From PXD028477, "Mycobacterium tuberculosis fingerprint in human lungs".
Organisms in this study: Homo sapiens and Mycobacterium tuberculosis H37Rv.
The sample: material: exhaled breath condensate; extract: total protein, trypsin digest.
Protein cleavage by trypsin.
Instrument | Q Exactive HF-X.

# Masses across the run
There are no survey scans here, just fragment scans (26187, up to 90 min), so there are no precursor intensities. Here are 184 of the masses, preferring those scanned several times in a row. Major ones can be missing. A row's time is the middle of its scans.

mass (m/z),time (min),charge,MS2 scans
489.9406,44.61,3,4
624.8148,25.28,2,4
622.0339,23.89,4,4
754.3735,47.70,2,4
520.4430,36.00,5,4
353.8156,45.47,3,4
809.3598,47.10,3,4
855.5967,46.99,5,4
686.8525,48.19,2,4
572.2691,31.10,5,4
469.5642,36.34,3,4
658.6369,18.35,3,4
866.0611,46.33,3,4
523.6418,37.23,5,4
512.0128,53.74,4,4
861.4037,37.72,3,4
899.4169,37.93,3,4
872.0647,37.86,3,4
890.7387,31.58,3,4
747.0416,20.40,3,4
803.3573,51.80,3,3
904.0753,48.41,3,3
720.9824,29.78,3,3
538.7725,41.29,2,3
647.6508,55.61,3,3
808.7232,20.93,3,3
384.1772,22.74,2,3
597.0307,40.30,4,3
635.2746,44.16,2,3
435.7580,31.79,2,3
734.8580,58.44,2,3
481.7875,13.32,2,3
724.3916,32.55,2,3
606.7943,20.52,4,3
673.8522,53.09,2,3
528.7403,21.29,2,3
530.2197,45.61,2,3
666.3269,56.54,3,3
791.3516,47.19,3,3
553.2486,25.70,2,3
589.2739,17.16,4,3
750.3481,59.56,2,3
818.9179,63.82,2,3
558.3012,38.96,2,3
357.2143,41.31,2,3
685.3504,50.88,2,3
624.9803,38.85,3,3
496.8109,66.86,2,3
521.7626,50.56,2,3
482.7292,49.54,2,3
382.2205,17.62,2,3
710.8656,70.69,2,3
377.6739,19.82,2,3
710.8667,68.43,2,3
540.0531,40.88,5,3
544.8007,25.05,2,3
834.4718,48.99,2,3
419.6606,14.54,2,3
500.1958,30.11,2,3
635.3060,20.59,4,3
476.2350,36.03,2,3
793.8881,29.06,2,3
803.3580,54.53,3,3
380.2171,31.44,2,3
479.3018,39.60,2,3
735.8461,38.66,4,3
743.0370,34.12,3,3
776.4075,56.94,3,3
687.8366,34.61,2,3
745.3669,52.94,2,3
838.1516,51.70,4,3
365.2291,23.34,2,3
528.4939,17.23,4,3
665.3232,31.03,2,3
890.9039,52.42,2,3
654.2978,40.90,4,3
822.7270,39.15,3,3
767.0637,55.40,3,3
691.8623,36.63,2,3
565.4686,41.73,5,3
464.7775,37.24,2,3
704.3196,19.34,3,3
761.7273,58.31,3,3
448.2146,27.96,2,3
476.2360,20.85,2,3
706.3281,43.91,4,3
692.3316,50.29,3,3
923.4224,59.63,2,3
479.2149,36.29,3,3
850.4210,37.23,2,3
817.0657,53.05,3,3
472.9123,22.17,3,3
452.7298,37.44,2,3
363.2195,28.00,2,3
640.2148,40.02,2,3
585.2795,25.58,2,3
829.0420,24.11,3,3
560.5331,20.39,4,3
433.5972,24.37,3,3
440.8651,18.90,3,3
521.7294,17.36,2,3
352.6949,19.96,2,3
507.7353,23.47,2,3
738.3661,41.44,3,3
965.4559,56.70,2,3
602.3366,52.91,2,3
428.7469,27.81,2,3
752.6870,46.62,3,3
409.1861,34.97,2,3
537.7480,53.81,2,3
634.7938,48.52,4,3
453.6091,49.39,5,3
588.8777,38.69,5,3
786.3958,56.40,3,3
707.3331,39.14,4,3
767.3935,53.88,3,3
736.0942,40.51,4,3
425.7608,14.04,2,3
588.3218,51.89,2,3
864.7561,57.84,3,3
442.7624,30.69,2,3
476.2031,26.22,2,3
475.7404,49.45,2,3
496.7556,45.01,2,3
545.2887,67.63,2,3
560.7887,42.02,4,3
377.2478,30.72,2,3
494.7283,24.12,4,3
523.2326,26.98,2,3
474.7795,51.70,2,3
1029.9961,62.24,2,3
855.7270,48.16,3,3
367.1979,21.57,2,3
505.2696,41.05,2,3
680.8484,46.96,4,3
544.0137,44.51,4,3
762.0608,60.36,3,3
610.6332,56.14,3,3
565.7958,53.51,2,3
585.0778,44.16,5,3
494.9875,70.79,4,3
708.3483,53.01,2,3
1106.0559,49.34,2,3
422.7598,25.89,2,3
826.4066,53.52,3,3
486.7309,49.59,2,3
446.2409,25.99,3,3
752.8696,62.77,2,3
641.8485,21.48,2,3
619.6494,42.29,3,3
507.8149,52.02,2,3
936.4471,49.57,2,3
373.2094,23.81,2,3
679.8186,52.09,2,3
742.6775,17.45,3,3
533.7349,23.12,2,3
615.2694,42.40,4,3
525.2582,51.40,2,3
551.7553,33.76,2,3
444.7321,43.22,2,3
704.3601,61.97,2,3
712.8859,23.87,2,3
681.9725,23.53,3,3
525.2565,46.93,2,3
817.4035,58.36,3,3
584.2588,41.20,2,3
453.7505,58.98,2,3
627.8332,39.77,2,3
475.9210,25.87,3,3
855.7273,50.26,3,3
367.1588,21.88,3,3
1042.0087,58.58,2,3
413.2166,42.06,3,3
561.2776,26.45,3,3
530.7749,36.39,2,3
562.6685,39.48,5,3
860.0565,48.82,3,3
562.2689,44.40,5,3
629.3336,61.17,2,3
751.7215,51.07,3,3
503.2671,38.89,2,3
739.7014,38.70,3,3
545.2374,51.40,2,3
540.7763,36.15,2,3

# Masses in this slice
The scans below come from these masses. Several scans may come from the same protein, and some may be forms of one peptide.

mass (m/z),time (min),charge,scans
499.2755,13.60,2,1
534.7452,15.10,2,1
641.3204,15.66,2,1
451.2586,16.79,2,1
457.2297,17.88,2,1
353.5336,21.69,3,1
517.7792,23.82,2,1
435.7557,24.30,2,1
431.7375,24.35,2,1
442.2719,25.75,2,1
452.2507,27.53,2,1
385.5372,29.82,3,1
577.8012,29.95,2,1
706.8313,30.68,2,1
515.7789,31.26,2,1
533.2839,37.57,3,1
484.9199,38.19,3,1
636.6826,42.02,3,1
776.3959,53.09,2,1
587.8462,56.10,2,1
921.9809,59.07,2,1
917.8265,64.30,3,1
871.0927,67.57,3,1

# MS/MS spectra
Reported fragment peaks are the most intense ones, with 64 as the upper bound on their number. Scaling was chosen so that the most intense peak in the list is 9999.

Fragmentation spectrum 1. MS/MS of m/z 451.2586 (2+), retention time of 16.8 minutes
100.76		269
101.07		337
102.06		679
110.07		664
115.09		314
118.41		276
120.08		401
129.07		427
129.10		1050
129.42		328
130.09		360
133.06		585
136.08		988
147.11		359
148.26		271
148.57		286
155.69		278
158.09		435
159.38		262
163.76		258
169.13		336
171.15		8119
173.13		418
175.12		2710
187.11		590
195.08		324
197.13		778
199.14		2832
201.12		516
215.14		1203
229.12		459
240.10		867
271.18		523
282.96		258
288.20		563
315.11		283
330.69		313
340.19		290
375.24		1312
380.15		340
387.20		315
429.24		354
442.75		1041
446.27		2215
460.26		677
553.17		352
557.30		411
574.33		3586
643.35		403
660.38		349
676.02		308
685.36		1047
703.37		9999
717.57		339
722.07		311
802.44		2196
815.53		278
Peak annotations: 175.12 [y1 +R] | 288.20 [y2 +L] | 375.24 [y3 +S] | 446.27 [y4 +A] | 574.33 [y5 +Q] | 703.37 [y6 +E] | 802.44 [y7 +V] | 199.14 [b2 +VV] | 158.09 [y1-NH3] | 271.18 [y2-NH3] | 429.24 [y4-NH3] | 557.30 [y5-NH3] | 685.36 [y6-H2O] | 171.15 [a2] | 173.13 [int(SL-CO)] | 201.12 [int(SL)] | 229.12 [int(VE)] | 101.07 [immonium Q] | 102.06 [immonium E]
Best match: VVEQASLR, 99%

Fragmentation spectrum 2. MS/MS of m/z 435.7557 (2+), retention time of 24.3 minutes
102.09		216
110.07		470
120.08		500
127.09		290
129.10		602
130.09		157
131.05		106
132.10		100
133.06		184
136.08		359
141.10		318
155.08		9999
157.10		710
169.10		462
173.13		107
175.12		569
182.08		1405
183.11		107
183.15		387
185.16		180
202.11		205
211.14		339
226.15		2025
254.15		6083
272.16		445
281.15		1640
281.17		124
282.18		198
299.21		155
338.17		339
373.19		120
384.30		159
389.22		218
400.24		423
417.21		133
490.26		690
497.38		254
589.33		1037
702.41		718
Peak annotations: 175.12 [y1 +R] | 389.22 [y3 +VD] | 490.26 [y4 +T] | 589.33 [y5 +V] | 702.41 [y6 +L] | 400.24 [y7 2+ +P] | 169.10 [b2 +AP] | 282.18 [b3 +L] | 141.10 [a2]
Best match: APLVTVDR, 90%

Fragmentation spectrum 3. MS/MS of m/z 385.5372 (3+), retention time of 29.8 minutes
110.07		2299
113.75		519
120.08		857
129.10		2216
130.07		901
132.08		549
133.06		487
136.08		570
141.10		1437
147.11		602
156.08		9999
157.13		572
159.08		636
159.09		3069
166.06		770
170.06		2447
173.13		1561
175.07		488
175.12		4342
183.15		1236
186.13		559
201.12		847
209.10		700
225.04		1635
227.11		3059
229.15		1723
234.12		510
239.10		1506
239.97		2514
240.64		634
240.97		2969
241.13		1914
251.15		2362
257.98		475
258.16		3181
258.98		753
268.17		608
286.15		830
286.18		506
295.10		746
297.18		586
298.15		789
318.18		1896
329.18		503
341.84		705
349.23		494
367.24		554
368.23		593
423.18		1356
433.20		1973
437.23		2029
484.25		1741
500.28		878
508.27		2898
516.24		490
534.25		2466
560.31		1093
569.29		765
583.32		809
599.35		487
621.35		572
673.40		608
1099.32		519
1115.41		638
Peak annotations: 147.11 [y1 +K] | 318.18 [y3 +GN] | 433.20 [y4 +D] | 534.25 [y5 +T] | 251.15 [b2 +LH] | 437.23 [b3 +W] | 508.27 [b4 +A] | 621.35 [b5 +I] | 129.10 [y1-H2O] | 516.24 [y5-H2O] | 268.17 [int(AIT-H2O)] | 286.18 [int(AIT)] | 110.07 [immonium H] | 159.09 [immonium W]
Best match: LHWAITDGNK, 99%

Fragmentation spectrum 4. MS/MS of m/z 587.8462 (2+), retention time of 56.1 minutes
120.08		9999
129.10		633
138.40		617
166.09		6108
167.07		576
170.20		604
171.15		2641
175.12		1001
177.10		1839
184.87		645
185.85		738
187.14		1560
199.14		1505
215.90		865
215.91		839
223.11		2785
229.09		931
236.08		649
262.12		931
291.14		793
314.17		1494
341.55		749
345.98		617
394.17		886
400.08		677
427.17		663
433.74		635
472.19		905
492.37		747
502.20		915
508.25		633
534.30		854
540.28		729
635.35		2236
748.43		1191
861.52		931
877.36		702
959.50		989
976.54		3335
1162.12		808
Peak annotations: 175.12 [y1 +R] | 534.30 [y4 +PYV] | 635.35 [y5 +T] | 748.43 [y6 +L] | 861.52 [y7 +L] | 976.54 [y8 +D] | 199.14 [b2 +VV] | 314.17 [b3 +D] | 171.15 [a2]
Best match: VVDLLTPYVR, 99%

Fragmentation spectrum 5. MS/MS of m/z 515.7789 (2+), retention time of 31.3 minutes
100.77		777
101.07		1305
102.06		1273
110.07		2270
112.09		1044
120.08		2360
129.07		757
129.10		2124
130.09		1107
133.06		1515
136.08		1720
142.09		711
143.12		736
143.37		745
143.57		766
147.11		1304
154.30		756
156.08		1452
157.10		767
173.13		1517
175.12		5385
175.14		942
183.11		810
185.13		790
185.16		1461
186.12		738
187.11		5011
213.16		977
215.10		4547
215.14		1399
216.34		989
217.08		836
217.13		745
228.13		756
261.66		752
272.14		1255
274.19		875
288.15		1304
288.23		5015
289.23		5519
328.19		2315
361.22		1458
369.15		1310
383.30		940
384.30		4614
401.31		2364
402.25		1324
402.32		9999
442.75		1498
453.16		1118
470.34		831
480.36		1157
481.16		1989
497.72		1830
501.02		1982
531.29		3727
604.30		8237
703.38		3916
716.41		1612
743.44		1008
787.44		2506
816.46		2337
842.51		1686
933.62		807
Peak annotations: 175.12 [y1 +R] | 274.19 [y2 +V] | 361.22 [y3 +S] | 604.30 [y6 +GAD] | 703.38 [y7 +V] | 816.46 [y8 +L] | 215.10 [b2 +DV] | 328.19 [b3 +L] | 187.11 [a2] | 228.13 [int(VGA)] | 112.09 [immonium R-NH3]
Best match: DVLVGADSVR, 90%

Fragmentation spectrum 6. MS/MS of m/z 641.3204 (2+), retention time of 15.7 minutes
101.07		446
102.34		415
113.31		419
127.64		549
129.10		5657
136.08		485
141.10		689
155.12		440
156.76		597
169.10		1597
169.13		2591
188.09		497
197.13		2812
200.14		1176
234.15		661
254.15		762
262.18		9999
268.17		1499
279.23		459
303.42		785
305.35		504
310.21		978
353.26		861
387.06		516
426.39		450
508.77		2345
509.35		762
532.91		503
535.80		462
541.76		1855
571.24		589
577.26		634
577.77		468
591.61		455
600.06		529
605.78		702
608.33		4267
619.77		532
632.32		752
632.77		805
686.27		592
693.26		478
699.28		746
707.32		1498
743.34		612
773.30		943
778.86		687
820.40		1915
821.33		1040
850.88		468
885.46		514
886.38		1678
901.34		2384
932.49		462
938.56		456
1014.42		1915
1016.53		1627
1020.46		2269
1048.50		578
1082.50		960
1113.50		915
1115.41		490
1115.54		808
Peak annotations: nothing assigned
Best match: no reliable match

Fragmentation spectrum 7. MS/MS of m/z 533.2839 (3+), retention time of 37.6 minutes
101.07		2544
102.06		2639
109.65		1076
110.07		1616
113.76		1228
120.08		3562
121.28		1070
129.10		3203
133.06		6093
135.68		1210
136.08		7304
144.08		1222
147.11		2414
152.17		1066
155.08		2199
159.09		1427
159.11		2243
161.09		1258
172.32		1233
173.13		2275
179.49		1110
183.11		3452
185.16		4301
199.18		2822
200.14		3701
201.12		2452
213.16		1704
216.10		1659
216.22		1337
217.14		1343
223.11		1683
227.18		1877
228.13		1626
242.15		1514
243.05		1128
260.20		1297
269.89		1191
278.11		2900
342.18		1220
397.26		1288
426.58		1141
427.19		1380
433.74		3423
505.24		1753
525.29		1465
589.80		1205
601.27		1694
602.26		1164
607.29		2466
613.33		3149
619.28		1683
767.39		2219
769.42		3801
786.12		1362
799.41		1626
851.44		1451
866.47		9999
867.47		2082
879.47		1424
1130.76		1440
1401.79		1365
Peak annotations: 147.11 [y1 +K] | 260.20 [y2 +L] | 397.26 [y3 +H] | 613.33 [y5 +SE] | 769.42 [y7 +GV] | 866.47 [y8 +P] | 433.74 [y8 2+] | 228.13 [b2 +QV] | 342.18 [b3 +N] | 505.24 [b4 +Y] | 619.28 [b5 +N] | 129.10 [y1-H2O] | 601.27 [b5-H2O] | 602.26 [b5-NH3] | 101.07 [a1] | 200.14 [a2] | 607.29 [int(PGVSEH)] | 102.06 [immonium E] | 110.07 [immonium H] | 136.08 [immonium Y]
Best match: QVNYNLPGVSEHLK, 99%

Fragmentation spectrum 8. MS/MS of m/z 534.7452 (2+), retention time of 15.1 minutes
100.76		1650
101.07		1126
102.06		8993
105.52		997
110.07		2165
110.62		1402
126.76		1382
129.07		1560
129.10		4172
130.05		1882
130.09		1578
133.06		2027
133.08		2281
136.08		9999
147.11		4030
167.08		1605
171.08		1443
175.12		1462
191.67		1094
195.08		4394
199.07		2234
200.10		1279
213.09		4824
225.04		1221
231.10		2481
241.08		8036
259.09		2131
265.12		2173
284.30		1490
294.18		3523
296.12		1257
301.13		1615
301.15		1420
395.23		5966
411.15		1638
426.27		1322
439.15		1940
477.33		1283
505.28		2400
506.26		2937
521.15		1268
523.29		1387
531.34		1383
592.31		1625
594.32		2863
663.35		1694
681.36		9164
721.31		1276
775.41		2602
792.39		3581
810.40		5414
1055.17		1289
Peak annotations: 147.11 [y1 +K] | 294.18 [y2 +F] | 395.23 [y3 +T] | 523.29 [y4 +Q] | 594.32 [y5 +A] | 681.36 [y6 +S] | 810.40 [y7 +E] | 259.09 [b2 +EE] | 129.10 [y1-H2O] | 130.09 [y1-NH3] | 505.28 [y4-H2O] | 506.26 [y4-NH3] | 663.35 [y6-H2O] | 792.39 [y7-H2O] | 241.08 [b2-H2O] | 102.06 [a1] | 231.10 [a2] | 200.10 [int(AQ)] | 301.15 [int(AQT)] | 101.07 [immonium Q]
Best match: EEESAQTFK, 99%

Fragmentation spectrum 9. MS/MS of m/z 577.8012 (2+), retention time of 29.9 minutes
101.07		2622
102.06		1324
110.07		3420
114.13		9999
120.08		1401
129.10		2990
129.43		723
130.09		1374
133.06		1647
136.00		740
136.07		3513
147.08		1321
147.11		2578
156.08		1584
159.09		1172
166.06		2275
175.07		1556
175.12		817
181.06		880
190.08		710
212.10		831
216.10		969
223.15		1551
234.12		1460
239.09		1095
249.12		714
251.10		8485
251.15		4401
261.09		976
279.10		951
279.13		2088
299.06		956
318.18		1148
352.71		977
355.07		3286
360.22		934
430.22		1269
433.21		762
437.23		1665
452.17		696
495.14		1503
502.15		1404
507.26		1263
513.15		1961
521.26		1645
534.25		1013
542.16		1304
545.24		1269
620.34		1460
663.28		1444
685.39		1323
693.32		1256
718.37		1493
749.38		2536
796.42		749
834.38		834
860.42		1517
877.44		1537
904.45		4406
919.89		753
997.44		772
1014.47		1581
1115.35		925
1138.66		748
Same neutral mass as scan 3, at another charge and at about the same time. The peaks in common include that scan's b2, b3, y1, y3, y4 and y5.
Peak annotations: 147.11 [y1 +K] | 318.18 [y3 +GN] | 433.21 [y4 +D] | 534.25 [y5 +T] | 718.37 [y7 +AI] | 904.45 [y8 +W] | 521.26 [y9 2+ +H] | 251.15 [b2 +LH] | 437.23 [b3 +W] | 129.10 [y1-H2O] | 130.09 [y1-NH3] | 223.15 [a2] | 110.07 [immonium H] | 159.09 [immonium W]
Best match: LHWAITDGNK, 99%

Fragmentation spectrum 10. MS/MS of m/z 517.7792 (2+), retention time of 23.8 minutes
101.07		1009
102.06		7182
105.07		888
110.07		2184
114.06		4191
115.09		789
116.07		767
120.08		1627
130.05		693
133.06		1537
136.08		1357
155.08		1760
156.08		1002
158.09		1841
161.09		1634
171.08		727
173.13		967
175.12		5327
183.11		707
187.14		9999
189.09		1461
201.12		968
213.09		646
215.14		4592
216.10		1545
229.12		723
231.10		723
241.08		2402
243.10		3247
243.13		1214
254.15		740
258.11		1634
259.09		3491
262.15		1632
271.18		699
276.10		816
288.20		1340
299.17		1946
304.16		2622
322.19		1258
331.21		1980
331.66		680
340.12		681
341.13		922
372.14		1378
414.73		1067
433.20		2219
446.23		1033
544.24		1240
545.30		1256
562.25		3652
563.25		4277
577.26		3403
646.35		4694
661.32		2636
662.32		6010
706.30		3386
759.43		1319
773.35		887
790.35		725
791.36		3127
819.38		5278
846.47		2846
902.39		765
Peak annotations: 175.12 [y1 +R] | 331.21 [y3 +GV] | 446.23 [y4 +D] | 545.30 [y5 +V] | 646.35 [y6 +T] | 759.43 [y7 +I] | 846.47 [y8 +S] | 189.09 [b2 +TS] | 158.09 [y1-NH3] | 414.73 [y8-H2O 2+] | 171.08 [b2-H2O] | 258.11 [b3-H2O] | 161.09 [a2]
Best match: TSSITVDGVR, 99%

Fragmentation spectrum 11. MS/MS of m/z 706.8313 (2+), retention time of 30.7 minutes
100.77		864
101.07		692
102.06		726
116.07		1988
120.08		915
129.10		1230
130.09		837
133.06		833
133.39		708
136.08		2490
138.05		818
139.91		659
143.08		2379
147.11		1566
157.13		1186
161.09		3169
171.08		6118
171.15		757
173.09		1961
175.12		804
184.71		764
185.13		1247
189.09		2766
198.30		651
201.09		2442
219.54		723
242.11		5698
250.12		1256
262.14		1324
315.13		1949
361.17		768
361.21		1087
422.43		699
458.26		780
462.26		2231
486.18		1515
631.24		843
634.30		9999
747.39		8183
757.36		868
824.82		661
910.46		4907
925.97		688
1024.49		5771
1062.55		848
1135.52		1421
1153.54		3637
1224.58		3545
Peak annotations: 147.11 [y1 +K] | 262.14 [y2 +D] | 361.21 [y3 +V] | 462.26 [y4 +T] | 634.30 [y6 +GD] | 747.39 [y7 +L] | 910.46 [y8 +Y] | 1024.49 [y9 +N] | 1153.54 [y10 +E] | 1224.58 [y11 +A] | 189.09 [b2 +ST] | 129.10 [y1-H2O] | 130.09 [y1-NH3] | 1135.52 [y10-H2O] | 171.08 [b2-H2O] | 242.11 [b3-H2O] | 486.18 [b5-NH3] | 161.09 [a2] | 173.09 [int(TA)] | 201.09 [int(AE)] | 315.13 [int(AEN)] | 102.06 [immonium E] | 136.08 [immonium Y]
Best match: STAENYLGDTVDK, 99%

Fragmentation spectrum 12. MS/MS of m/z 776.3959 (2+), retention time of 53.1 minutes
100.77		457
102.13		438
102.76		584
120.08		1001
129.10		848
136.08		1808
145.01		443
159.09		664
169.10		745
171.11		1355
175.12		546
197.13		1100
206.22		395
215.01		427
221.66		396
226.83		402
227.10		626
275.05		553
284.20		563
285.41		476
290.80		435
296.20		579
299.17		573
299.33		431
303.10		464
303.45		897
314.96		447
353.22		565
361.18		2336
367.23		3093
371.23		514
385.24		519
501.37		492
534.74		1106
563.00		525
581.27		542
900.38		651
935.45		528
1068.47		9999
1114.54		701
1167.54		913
Peak annotations: 175.12 [y1 +R] | 361.18 [y3 +GE] | 900.38 [y7] | 1068.47 [y9 +PA] | 534.74 [y9 2+] | 1167.54 [y10 +V] | 171.11 [b2 +AV] | 284.20 [b3 +I] | 385.24 [b4 +T] | 367.23 [b4-H2O] | 169.10 [int(PA)] | 197.13 [int(VP)] | 120.08 [immonium F] | 136.08 [immonium Y]
Best match: AVITVPAYFNDGER, 99%

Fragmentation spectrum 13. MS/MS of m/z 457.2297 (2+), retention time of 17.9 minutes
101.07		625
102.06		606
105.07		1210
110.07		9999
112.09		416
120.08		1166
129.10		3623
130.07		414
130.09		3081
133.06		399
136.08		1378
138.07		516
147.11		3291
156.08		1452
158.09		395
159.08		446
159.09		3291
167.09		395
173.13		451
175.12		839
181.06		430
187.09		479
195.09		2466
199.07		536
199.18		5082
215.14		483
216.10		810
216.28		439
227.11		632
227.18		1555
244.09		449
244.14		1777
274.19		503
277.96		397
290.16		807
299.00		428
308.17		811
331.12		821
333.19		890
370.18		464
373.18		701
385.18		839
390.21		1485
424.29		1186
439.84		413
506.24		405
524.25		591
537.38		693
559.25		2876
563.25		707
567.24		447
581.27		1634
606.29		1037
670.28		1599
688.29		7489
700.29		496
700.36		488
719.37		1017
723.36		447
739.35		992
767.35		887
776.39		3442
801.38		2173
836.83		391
Peak annotations: 147.11 [y1 +K] | 333.19 [y2 +W] | 390.21 [y3 +G] | 606.29 [y5 +SE] | 719.37 [y6 +L] | 776.39 [y7 +G] | 195.09 [b2 +HG] | 308.17 [b3 +L] | 524.25 [b5 +SE] | 581.27 [b6 +G] | 767.35 [b7 +W] | 129.10 [y1-H2O] | 130.09 [y1-NH3] | 290.16 [b3-H2O] | 506.24 [b5-H2O] | 563.25 [b6-H2O] | 167.09 [a2] | 739.35 [a7] | 102.06 [immonium E] | 110.07 [immonium H] | 159.09 [immonium W]
Best match: HGLSEGWK, 99%

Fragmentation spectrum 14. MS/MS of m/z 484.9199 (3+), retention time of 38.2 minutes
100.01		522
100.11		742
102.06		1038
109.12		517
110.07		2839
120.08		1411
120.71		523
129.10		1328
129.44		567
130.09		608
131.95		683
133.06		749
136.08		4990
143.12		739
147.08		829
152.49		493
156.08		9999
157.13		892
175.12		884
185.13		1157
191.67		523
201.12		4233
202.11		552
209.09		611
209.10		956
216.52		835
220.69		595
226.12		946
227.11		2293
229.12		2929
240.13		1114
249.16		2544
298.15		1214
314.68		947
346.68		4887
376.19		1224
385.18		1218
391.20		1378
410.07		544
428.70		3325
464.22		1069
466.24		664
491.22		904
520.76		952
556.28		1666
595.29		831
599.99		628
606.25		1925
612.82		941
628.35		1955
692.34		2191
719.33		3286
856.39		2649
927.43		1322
Peak annotations: 175.12 [y1 +R] | 376.19 [y3 +NS] | 491.22 [y4 +D] | 606.25 [y5 +D] | 719.33 [y6 +L] | 856.39 [y7 +H] | 428.70 [y7 2+] | 927.43 [y8 +A] | 464.22 [y8 2+] | 520.76 [y9 2+ +L] | 556.28 [y10 2+ +A] | 612.82 [y11 2+ +L] | 229.12 [b2 +VE] | 201.12 [a2] | 102.06 [immonium E] | 110.07 [immonium H]
Best match: VELALAHLDDNSR, 99%

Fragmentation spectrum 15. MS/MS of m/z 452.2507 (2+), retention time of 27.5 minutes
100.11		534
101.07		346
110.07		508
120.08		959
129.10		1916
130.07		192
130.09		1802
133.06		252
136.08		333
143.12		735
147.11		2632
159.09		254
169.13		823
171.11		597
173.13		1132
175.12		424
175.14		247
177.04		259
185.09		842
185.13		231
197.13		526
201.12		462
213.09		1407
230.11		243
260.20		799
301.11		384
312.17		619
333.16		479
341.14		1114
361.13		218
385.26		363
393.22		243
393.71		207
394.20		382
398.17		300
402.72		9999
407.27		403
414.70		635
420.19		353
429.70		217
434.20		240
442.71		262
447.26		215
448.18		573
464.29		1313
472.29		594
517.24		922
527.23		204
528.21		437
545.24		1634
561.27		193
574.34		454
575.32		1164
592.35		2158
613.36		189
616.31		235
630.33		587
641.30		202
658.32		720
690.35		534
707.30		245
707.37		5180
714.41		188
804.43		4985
Peak annotations: 147.11 [y1 +K] | 260.20 [y2 +I] | 407.27 [y3 +F] | 464.29 [y4 +G] | 592.35 [y5 +Q] | 707.37 [y6 +D] | 804.43 [y7 +P] | 402.72 [y7 2+] | 197.13 [b2 +VP] | 129.10 [y1-H2O] | 130.09 [y1-NH3] | 447.26 [y4-NH3] | 575.32 [y5-NH3] | 690.35 [y6-NH3] | 393.71 [y7-H2O 2+] | 394.20 [y7-NH3 2+] | 169.13 [a2] | 185.09 [int(PD-CO)] | 213.09 [int(PD)] | 301.11 [int(DQG)] | 333.16 [int(QGF)] | 341.14 [int(PDQ)] | 398.17 [int(PDQG)] | 448.18 [int(DQGF)] | 545.24 [int(PDQGF)] | 658.32 [int(PDQGFI)] | 101.07 [immonium Q] | 120.08 [immonium F]
Best match: VPDQGFIK, 99%

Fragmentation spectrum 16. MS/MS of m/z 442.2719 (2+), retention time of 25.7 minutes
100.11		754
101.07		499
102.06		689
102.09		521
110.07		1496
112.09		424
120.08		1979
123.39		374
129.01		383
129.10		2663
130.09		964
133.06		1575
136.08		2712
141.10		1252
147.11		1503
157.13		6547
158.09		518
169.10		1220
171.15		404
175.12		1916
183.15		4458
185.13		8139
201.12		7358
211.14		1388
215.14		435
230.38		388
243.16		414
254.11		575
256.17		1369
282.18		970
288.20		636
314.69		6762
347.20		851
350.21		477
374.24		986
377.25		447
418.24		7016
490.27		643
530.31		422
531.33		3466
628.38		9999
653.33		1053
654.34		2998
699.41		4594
Peak annotations: 175.12 [y1 +R] | 347.20 [y3 +AT] | 418.24 [y4 +A] | 531.33 [y5 +I] | 628.38 [y6 +P] | 314.69 [y6 2+] | 699.41 [y7 +A] | 350.21 [y7 2+] | 185.13 [b2 +AL] | 256.17 [b3 +A] | 158.09 [y1-NH3] | 157.13 [a2] | 141.10 [int(AP-CO)] | 169.10 [int(AP)] | 183.15 [int(PI-CO)] | 211.14 [int(PI)] | 282.18 [int(LAP)] | 112.09 [immonium R-NH3]
Best match: ALAPIAATR, 99%

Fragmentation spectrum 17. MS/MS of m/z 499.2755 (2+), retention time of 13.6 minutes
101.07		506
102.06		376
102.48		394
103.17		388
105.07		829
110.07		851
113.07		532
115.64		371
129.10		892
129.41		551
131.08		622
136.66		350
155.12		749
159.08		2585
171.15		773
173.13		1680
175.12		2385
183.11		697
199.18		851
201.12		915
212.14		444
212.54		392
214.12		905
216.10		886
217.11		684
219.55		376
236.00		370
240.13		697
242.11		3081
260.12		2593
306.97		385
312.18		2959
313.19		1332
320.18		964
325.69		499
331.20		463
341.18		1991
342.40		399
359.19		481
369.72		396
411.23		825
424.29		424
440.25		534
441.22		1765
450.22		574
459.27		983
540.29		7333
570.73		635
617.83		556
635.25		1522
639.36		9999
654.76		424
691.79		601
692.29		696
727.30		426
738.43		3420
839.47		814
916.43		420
Peak annotations: 175.12 [y1 +R] | 312.18 [y2 +H] | 441.22 [y3 +E] | 540.29 [y4 +V] | 639.36 [y5 +V] | 320.18 [y5 2+] | 738.43 [y6 +V] | 369.72 [y6 2+] | 839.47 [y7 +T] | 159.08 [b2 +TG] | 260.12 [b3 +T] | 359.19 [b4 +V] | 411.23 [y7-H2O 2+] | 242.11 [b3-H2O] | 341.18 [b4-H2O] | 440.25 [b5-H2O] | 131.08 [a2] | 331.20 [a4] | 173.13 [int(TV-CO)] | 183.11 [int(TV-H2O)] | 201.12 [int(TV)] | 102.06 [immonium E] | 110.07 [immonium H]
Best match: TGTVVVEHR, 99%

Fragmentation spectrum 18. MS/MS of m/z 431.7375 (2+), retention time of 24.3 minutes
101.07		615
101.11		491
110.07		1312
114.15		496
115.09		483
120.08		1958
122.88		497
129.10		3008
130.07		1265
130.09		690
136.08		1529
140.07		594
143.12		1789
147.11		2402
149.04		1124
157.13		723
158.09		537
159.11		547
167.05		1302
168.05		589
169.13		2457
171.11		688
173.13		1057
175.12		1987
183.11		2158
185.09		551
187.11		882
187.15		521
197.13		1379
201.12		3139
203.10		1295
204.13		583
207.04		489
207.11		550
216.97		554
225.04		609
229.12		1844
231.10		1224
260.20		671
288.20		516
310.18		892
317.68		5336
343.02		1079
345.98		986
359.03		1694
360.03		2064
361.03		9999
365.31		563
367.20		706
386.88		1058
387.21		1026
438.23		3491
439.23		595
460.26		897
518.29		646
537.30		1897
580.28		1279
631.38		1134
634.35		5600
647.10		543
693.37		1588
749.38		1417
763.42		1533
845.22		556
Peak annotations: 147.11 [y1 +K] | 310.18 [y2 +Y] | 367.20 [y3 +G] | 438.23 [y4 +A] | 537.30 [y5 +V] | 634.35 [y6 +P] | 317.68 [y6 2+] | 749.38 [y7 +D] | 229.12 [b2 +LD] | 129.10 [y1-H2O] | 130.09 [y1-NH3] | 201.12 [a2] | 101.11 [immonium K] | 136.08 [immonium Y]
Best match: LDPVAGYK, 99%

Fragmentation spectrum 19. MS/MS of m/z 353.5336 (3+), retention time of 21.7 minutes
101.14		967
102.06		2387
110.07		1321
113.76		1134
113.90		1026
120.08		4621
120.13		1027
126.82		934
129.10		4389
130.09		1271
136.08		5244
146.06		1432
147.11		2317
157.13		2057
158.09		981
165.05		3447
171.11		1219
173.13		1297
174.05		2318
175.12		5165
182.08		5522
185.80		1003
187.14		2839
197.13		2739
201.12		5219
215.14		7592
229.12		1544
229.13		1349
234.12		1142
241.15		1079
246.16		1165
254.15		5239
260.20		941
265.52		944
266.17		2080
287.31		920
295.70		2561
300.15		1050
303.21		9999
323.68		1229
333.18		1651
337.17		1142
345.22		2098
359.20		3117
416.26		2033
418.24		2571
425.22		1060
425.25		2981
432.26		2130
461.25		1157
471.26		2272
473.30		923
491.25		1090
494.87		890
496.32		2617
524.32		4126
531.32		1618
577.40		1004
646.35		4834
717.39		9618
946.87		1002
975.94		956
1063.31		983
Peak annotations: 175.12 [y1 +R] | 303.21 [y2 +K] | 418.24 [y3 +D] | 531.32 [y4 +I] | 266.17 [y4 2+] | 646.35 [y5 +D] | 323.68 [y5 2+] | 717.39 [y6 +A] | 359.20 [y6 2+] | 229.12 [b2 +VE] | 158.09 [y1-NH3] | 471.26 [y8-H2O 2+] | 201.12 [a2] | 300.15 [int(IAD)] | 102.06 [immonium E]
Best match: VEIADIDKR, 99%

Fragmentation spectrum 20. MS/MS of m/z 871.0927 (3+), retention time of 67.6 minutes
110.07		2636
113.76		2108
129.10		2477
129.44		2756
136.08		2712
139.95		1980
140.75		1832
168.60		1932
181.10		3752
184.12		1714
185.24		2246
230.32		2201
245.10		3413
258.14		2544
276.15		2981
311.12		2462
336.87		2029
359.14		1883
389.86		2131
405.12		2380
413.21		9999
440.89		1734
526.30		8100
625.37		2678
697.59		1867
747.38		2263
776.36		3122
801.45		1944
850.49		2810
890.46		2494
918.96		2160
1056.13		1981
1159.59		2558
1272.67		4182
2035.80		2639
Peak annotations: 276.15 [y2 +EK] | 413.21 [y3 +H] | 526.30 [y4 +L] | 625.37 [y5 +V] | 776.36 [y6 +C[Trioxidation]] | 1159.59 [y9 +NRL] | 1272.67 [y10 +L] | 245.10 [b2 +M[Oxidation]P] | 405.12 [b3 +C[Carbamidomethyl]] | 129.10 [y1-H2O] | 258.14 [y2-H2O] | 181.10 [b2-CH4SO] | 359.14 [int(PC[Carbamidomethyl]T)] | 110.07 [immonium H] | 136.08 [immonium Y]
Best match: M[Oxidation]PC[Carbamidomethyl]TEDYLSLILNRLC[Trioxidation]VLHEK, 35%

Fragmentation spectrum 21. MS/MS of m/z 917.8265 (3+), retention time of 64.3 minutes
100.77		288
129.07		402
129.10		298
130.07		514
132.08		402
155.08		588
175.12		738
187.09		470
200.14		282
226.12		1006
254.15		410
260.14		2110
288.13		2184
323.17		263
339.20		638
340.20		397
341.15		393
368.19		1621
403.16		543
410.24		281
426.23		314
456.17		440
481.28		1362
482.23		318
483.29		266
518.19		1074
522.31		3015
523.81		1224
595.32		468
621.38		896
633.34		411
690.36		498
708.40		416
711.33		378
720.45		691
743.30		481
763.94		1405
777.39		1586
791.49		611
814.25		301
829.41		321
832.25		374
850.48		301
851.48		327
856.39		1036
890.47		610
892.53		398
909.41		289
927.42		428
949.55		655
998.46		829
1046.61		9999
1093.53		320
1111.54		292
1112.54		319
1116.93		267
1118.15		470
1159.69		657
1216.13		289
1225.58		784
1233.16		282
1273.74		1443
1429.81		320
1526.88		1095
Peak annotations: 175.12 [y1 +R] | 522.31 [y4 +PLH] | 621.38 [y5 +V] | 720.45 [y6 +V] | 791.49 [y7 +A] | 892.53 [y8 +T] | 949.55 [y9 +G] | 1046.61 [y10 +P] | 523.81 [y10 2+] | 1159.69 [y11 +L] | 1273.74 [y12 +N] | 1526.88 [y15 +PGV] | 763.94 [y15 2+] | 288.13 [b2 +TW] | 403.16 [b3 +D] | 518.19 [b4 +D] | 743.30 [b6 +PQ] | 856.39 [b7 +I] | 927.42 [b8 +A] | 998.46 [b9 +A] | 1111.54 [b10 +L] | 1225.58 [b11 +N] | 909.41 [b8-H2O] | 1093.53 [b10-H2O] | 260.14 [a2] | 155.08 [int(PG)] | 226.12 [int(PQ)] | 254.15 [int(PGV)] | 339.20 [int(PQI)] | 341.15 [int(DPQ)] | 368.19 [int(NPGV)] | 410.24 [int(PQIA)] | 426.23 [int(PGTAV)] | 456.17 [int(DDPQ)] | 481.28 [int(PQIAA)] | 1112.54 [b10 13C]
Best match: TWDDPQIAALNPGVNLPGTAVVPLHR, 99%

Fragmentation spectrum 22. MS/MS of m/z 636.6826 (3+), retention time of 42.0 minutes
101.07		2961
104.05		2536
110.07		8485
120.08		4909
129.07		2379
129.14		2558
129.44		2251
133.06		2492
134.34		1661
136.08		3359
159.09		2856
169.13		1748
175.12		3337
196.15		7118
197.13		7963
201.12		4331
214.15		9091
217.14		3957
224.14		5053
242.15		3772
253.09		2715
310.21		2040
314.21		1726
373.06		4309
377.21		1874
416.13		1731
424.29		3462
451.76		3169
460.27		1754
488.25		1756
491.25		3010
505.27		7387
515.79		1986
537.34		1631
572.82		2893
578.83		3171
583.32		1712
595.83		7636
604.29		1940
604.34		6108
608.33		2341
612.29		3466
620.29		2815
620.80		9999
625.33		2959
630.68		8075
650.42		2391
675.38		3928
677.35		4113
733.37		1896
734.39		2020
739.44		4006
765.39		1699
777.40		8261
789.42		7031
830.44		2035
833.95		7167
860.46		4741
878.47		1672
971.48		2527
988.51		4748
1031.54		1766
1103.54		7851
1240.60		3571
Peak annotations: 175.12 [y1 +R] | 377.21 [y3 +TT] | 505.27 [y4 +Q] | 604.34 [y5 +V] | 675.38 [y6 +A] | 789.42 [y7 +N] | 860.46 [y8 +A] | 988.51 [y9 +Q] | 1103.54 [y10 +D] | 1240.60 [y11 +H] | 620.80 [y11 2+] | 677.35 [y12 2+ +I] | 777.40 [y14 2+ +SL] | 833.95 [y15 2+ +I] | 242.15 [b2 +QL] | 488.25 [y4-NH3] | 971.48 [y9-NH3] | 612.29 [y11-NH3 2+] | 224.14 [b2-H2O] | 537.34 [b5-H2O] | 650.42 [b6-H2O] | 451.76 [b8-H2O 2+] | 1031.54 [b9-NH3] | 515.79 [b9-H2O 2+] | 608.33 [b11-H2O 2+] | 101.07 [a1] | 214.15 [a2] | 630.68 [prec-H2O 3+] | 201.12 [int(IS)] | 253.09 [int(HD)] | 314.21 [int(LIS)] | 110.07 [immonium H]
Best match: QLISLIHDQANAVQTTR, 99%

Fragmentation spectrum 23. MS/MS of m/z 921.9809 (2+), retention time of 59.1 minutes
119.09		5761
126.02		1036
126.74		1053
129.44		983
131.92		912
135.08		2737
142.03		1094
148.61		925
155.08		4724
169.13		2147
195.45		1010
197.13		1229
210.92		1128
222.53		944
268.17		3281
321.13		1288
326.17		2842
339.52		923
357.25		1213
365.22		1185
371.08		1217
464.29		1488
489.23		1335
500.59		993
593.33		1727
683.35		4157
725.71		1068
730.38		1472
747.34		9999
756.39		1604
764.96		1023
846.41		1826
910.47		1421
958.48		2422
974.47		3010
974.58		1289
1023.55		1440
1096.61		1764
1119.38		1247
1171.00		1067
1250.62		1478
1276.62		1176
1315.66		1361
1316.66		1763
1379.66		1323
Peak annotations: 747.34 [y7] | 846.41 [y8 +V] | 974.47 [y9 +Q] | 1250.62 [y11 +YL] | 1379.66 [y12 +E] | 155.08 [b2 +PG] | 268.17 [b3 +L] | 365.22 [b4 +P] | 464.29 [b5 +V] | 593.33 [b6 +E] | 756.39 [b7 +Y] | 1096.61 [b10 +LQV] | 683.35 [y7-CH4SO] | 910.47 [y9-CH4SO] | 1023.55 [y10-CH4SO] | 1315.66 [y12-CH4SO] | 326.17 [int(PVE)] | 489.23 [int(PVEY)] | 730.38 [int(PVEYLQ)] | 1316.66 [y12-CH4SO 13C]
Best match: PGLPVEYLQVPSPSM[Oxidation]GR, 80%

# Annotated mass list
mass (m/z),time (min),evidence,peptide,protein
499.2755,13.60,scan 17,TGTVVVEHR,Rv0106
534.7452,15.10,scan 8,EEESAQTFK,fadD32
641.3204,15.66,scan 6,unassigned,-
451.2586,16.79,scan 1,VVEQASLR,Rv2623
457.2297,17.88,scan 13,HGLSEGWK,SBSN
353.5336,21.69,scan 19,VEIADIDKR,pnp
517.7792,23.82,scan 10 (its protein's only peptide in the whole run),TSSITVDGVR,Probable membrane glycine and proline rich protein (O53445) (rests on one peptide)
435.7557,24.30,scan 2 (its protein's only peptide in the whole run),APLVTVDR,rpsI (rests on one peptide)
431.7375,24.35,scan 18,LDPVAGYK,-
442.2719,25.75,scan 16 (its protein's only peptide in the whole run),ALAPIAATR,Rv0148 (rests on one peptide)
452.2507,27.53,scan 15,VPDQGFIK,SPRR3
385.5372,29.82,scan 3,LHWAITDGNK,pstS1
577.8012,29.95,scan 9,LHWAITDGNK,pstS1
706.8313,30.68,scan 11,STAENYLGDTVDK,Hsp70 family protein (A0ABD4Q790)
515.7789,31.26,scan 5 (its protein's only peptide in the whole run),DVLVGADSVR,SYNGR2 (rests on one peptide)
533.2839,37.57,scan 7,QVNYNLPGVSEHLK,pstS1
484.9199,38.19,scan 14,VELALAHLDDNSR,Rv0106
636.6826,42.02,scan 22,QLISLIHDQANAVQTTR,espA
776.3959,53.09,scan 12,AVITVPAYFNDGER,Hsp70 family protein (A0ABD4Q790)
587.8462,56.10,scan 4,VVDLLTPYVR,atpD
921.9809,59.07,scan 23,PGLPVEYLQVPSPSM[Oxidation]GR (uncertain),"fbpB (or a close relative), if the peptide is right"
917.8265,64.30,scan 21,TWDDPQIAALNPGVNLPGTAVVPLHR,pstS1
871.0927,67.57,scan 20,M[Oxidation]PC[Carbamidomethyl]TEDYLSLILNRLC[Trioxidation]VLHEK (only a guess),-

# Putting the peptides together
- Scans 3, 7, 9 and 21: 3 peptides of Phosphate-binding protein PstS 1 (pstS1, P9WGU1, Mycobacterium tuberculosis). These scans cover residues 131-144, 160-185 and 336-345 of its 374 residues.
- Scans 11 and 12: 2 peptides of Hsp70 family protein (J8J21_20575, A0ABD4Q790, Mycobacterium tuberculosis). These scans cover residues 77-103 of its 116 residues.
- Scans 14 and 17: 2 peptides of Zinc chaperone Rv0106 (Rv0106, P9WPI5, Mycobacterium tuberculosis). These scans cover residues 25-33 and 199-211 of its 398 residues.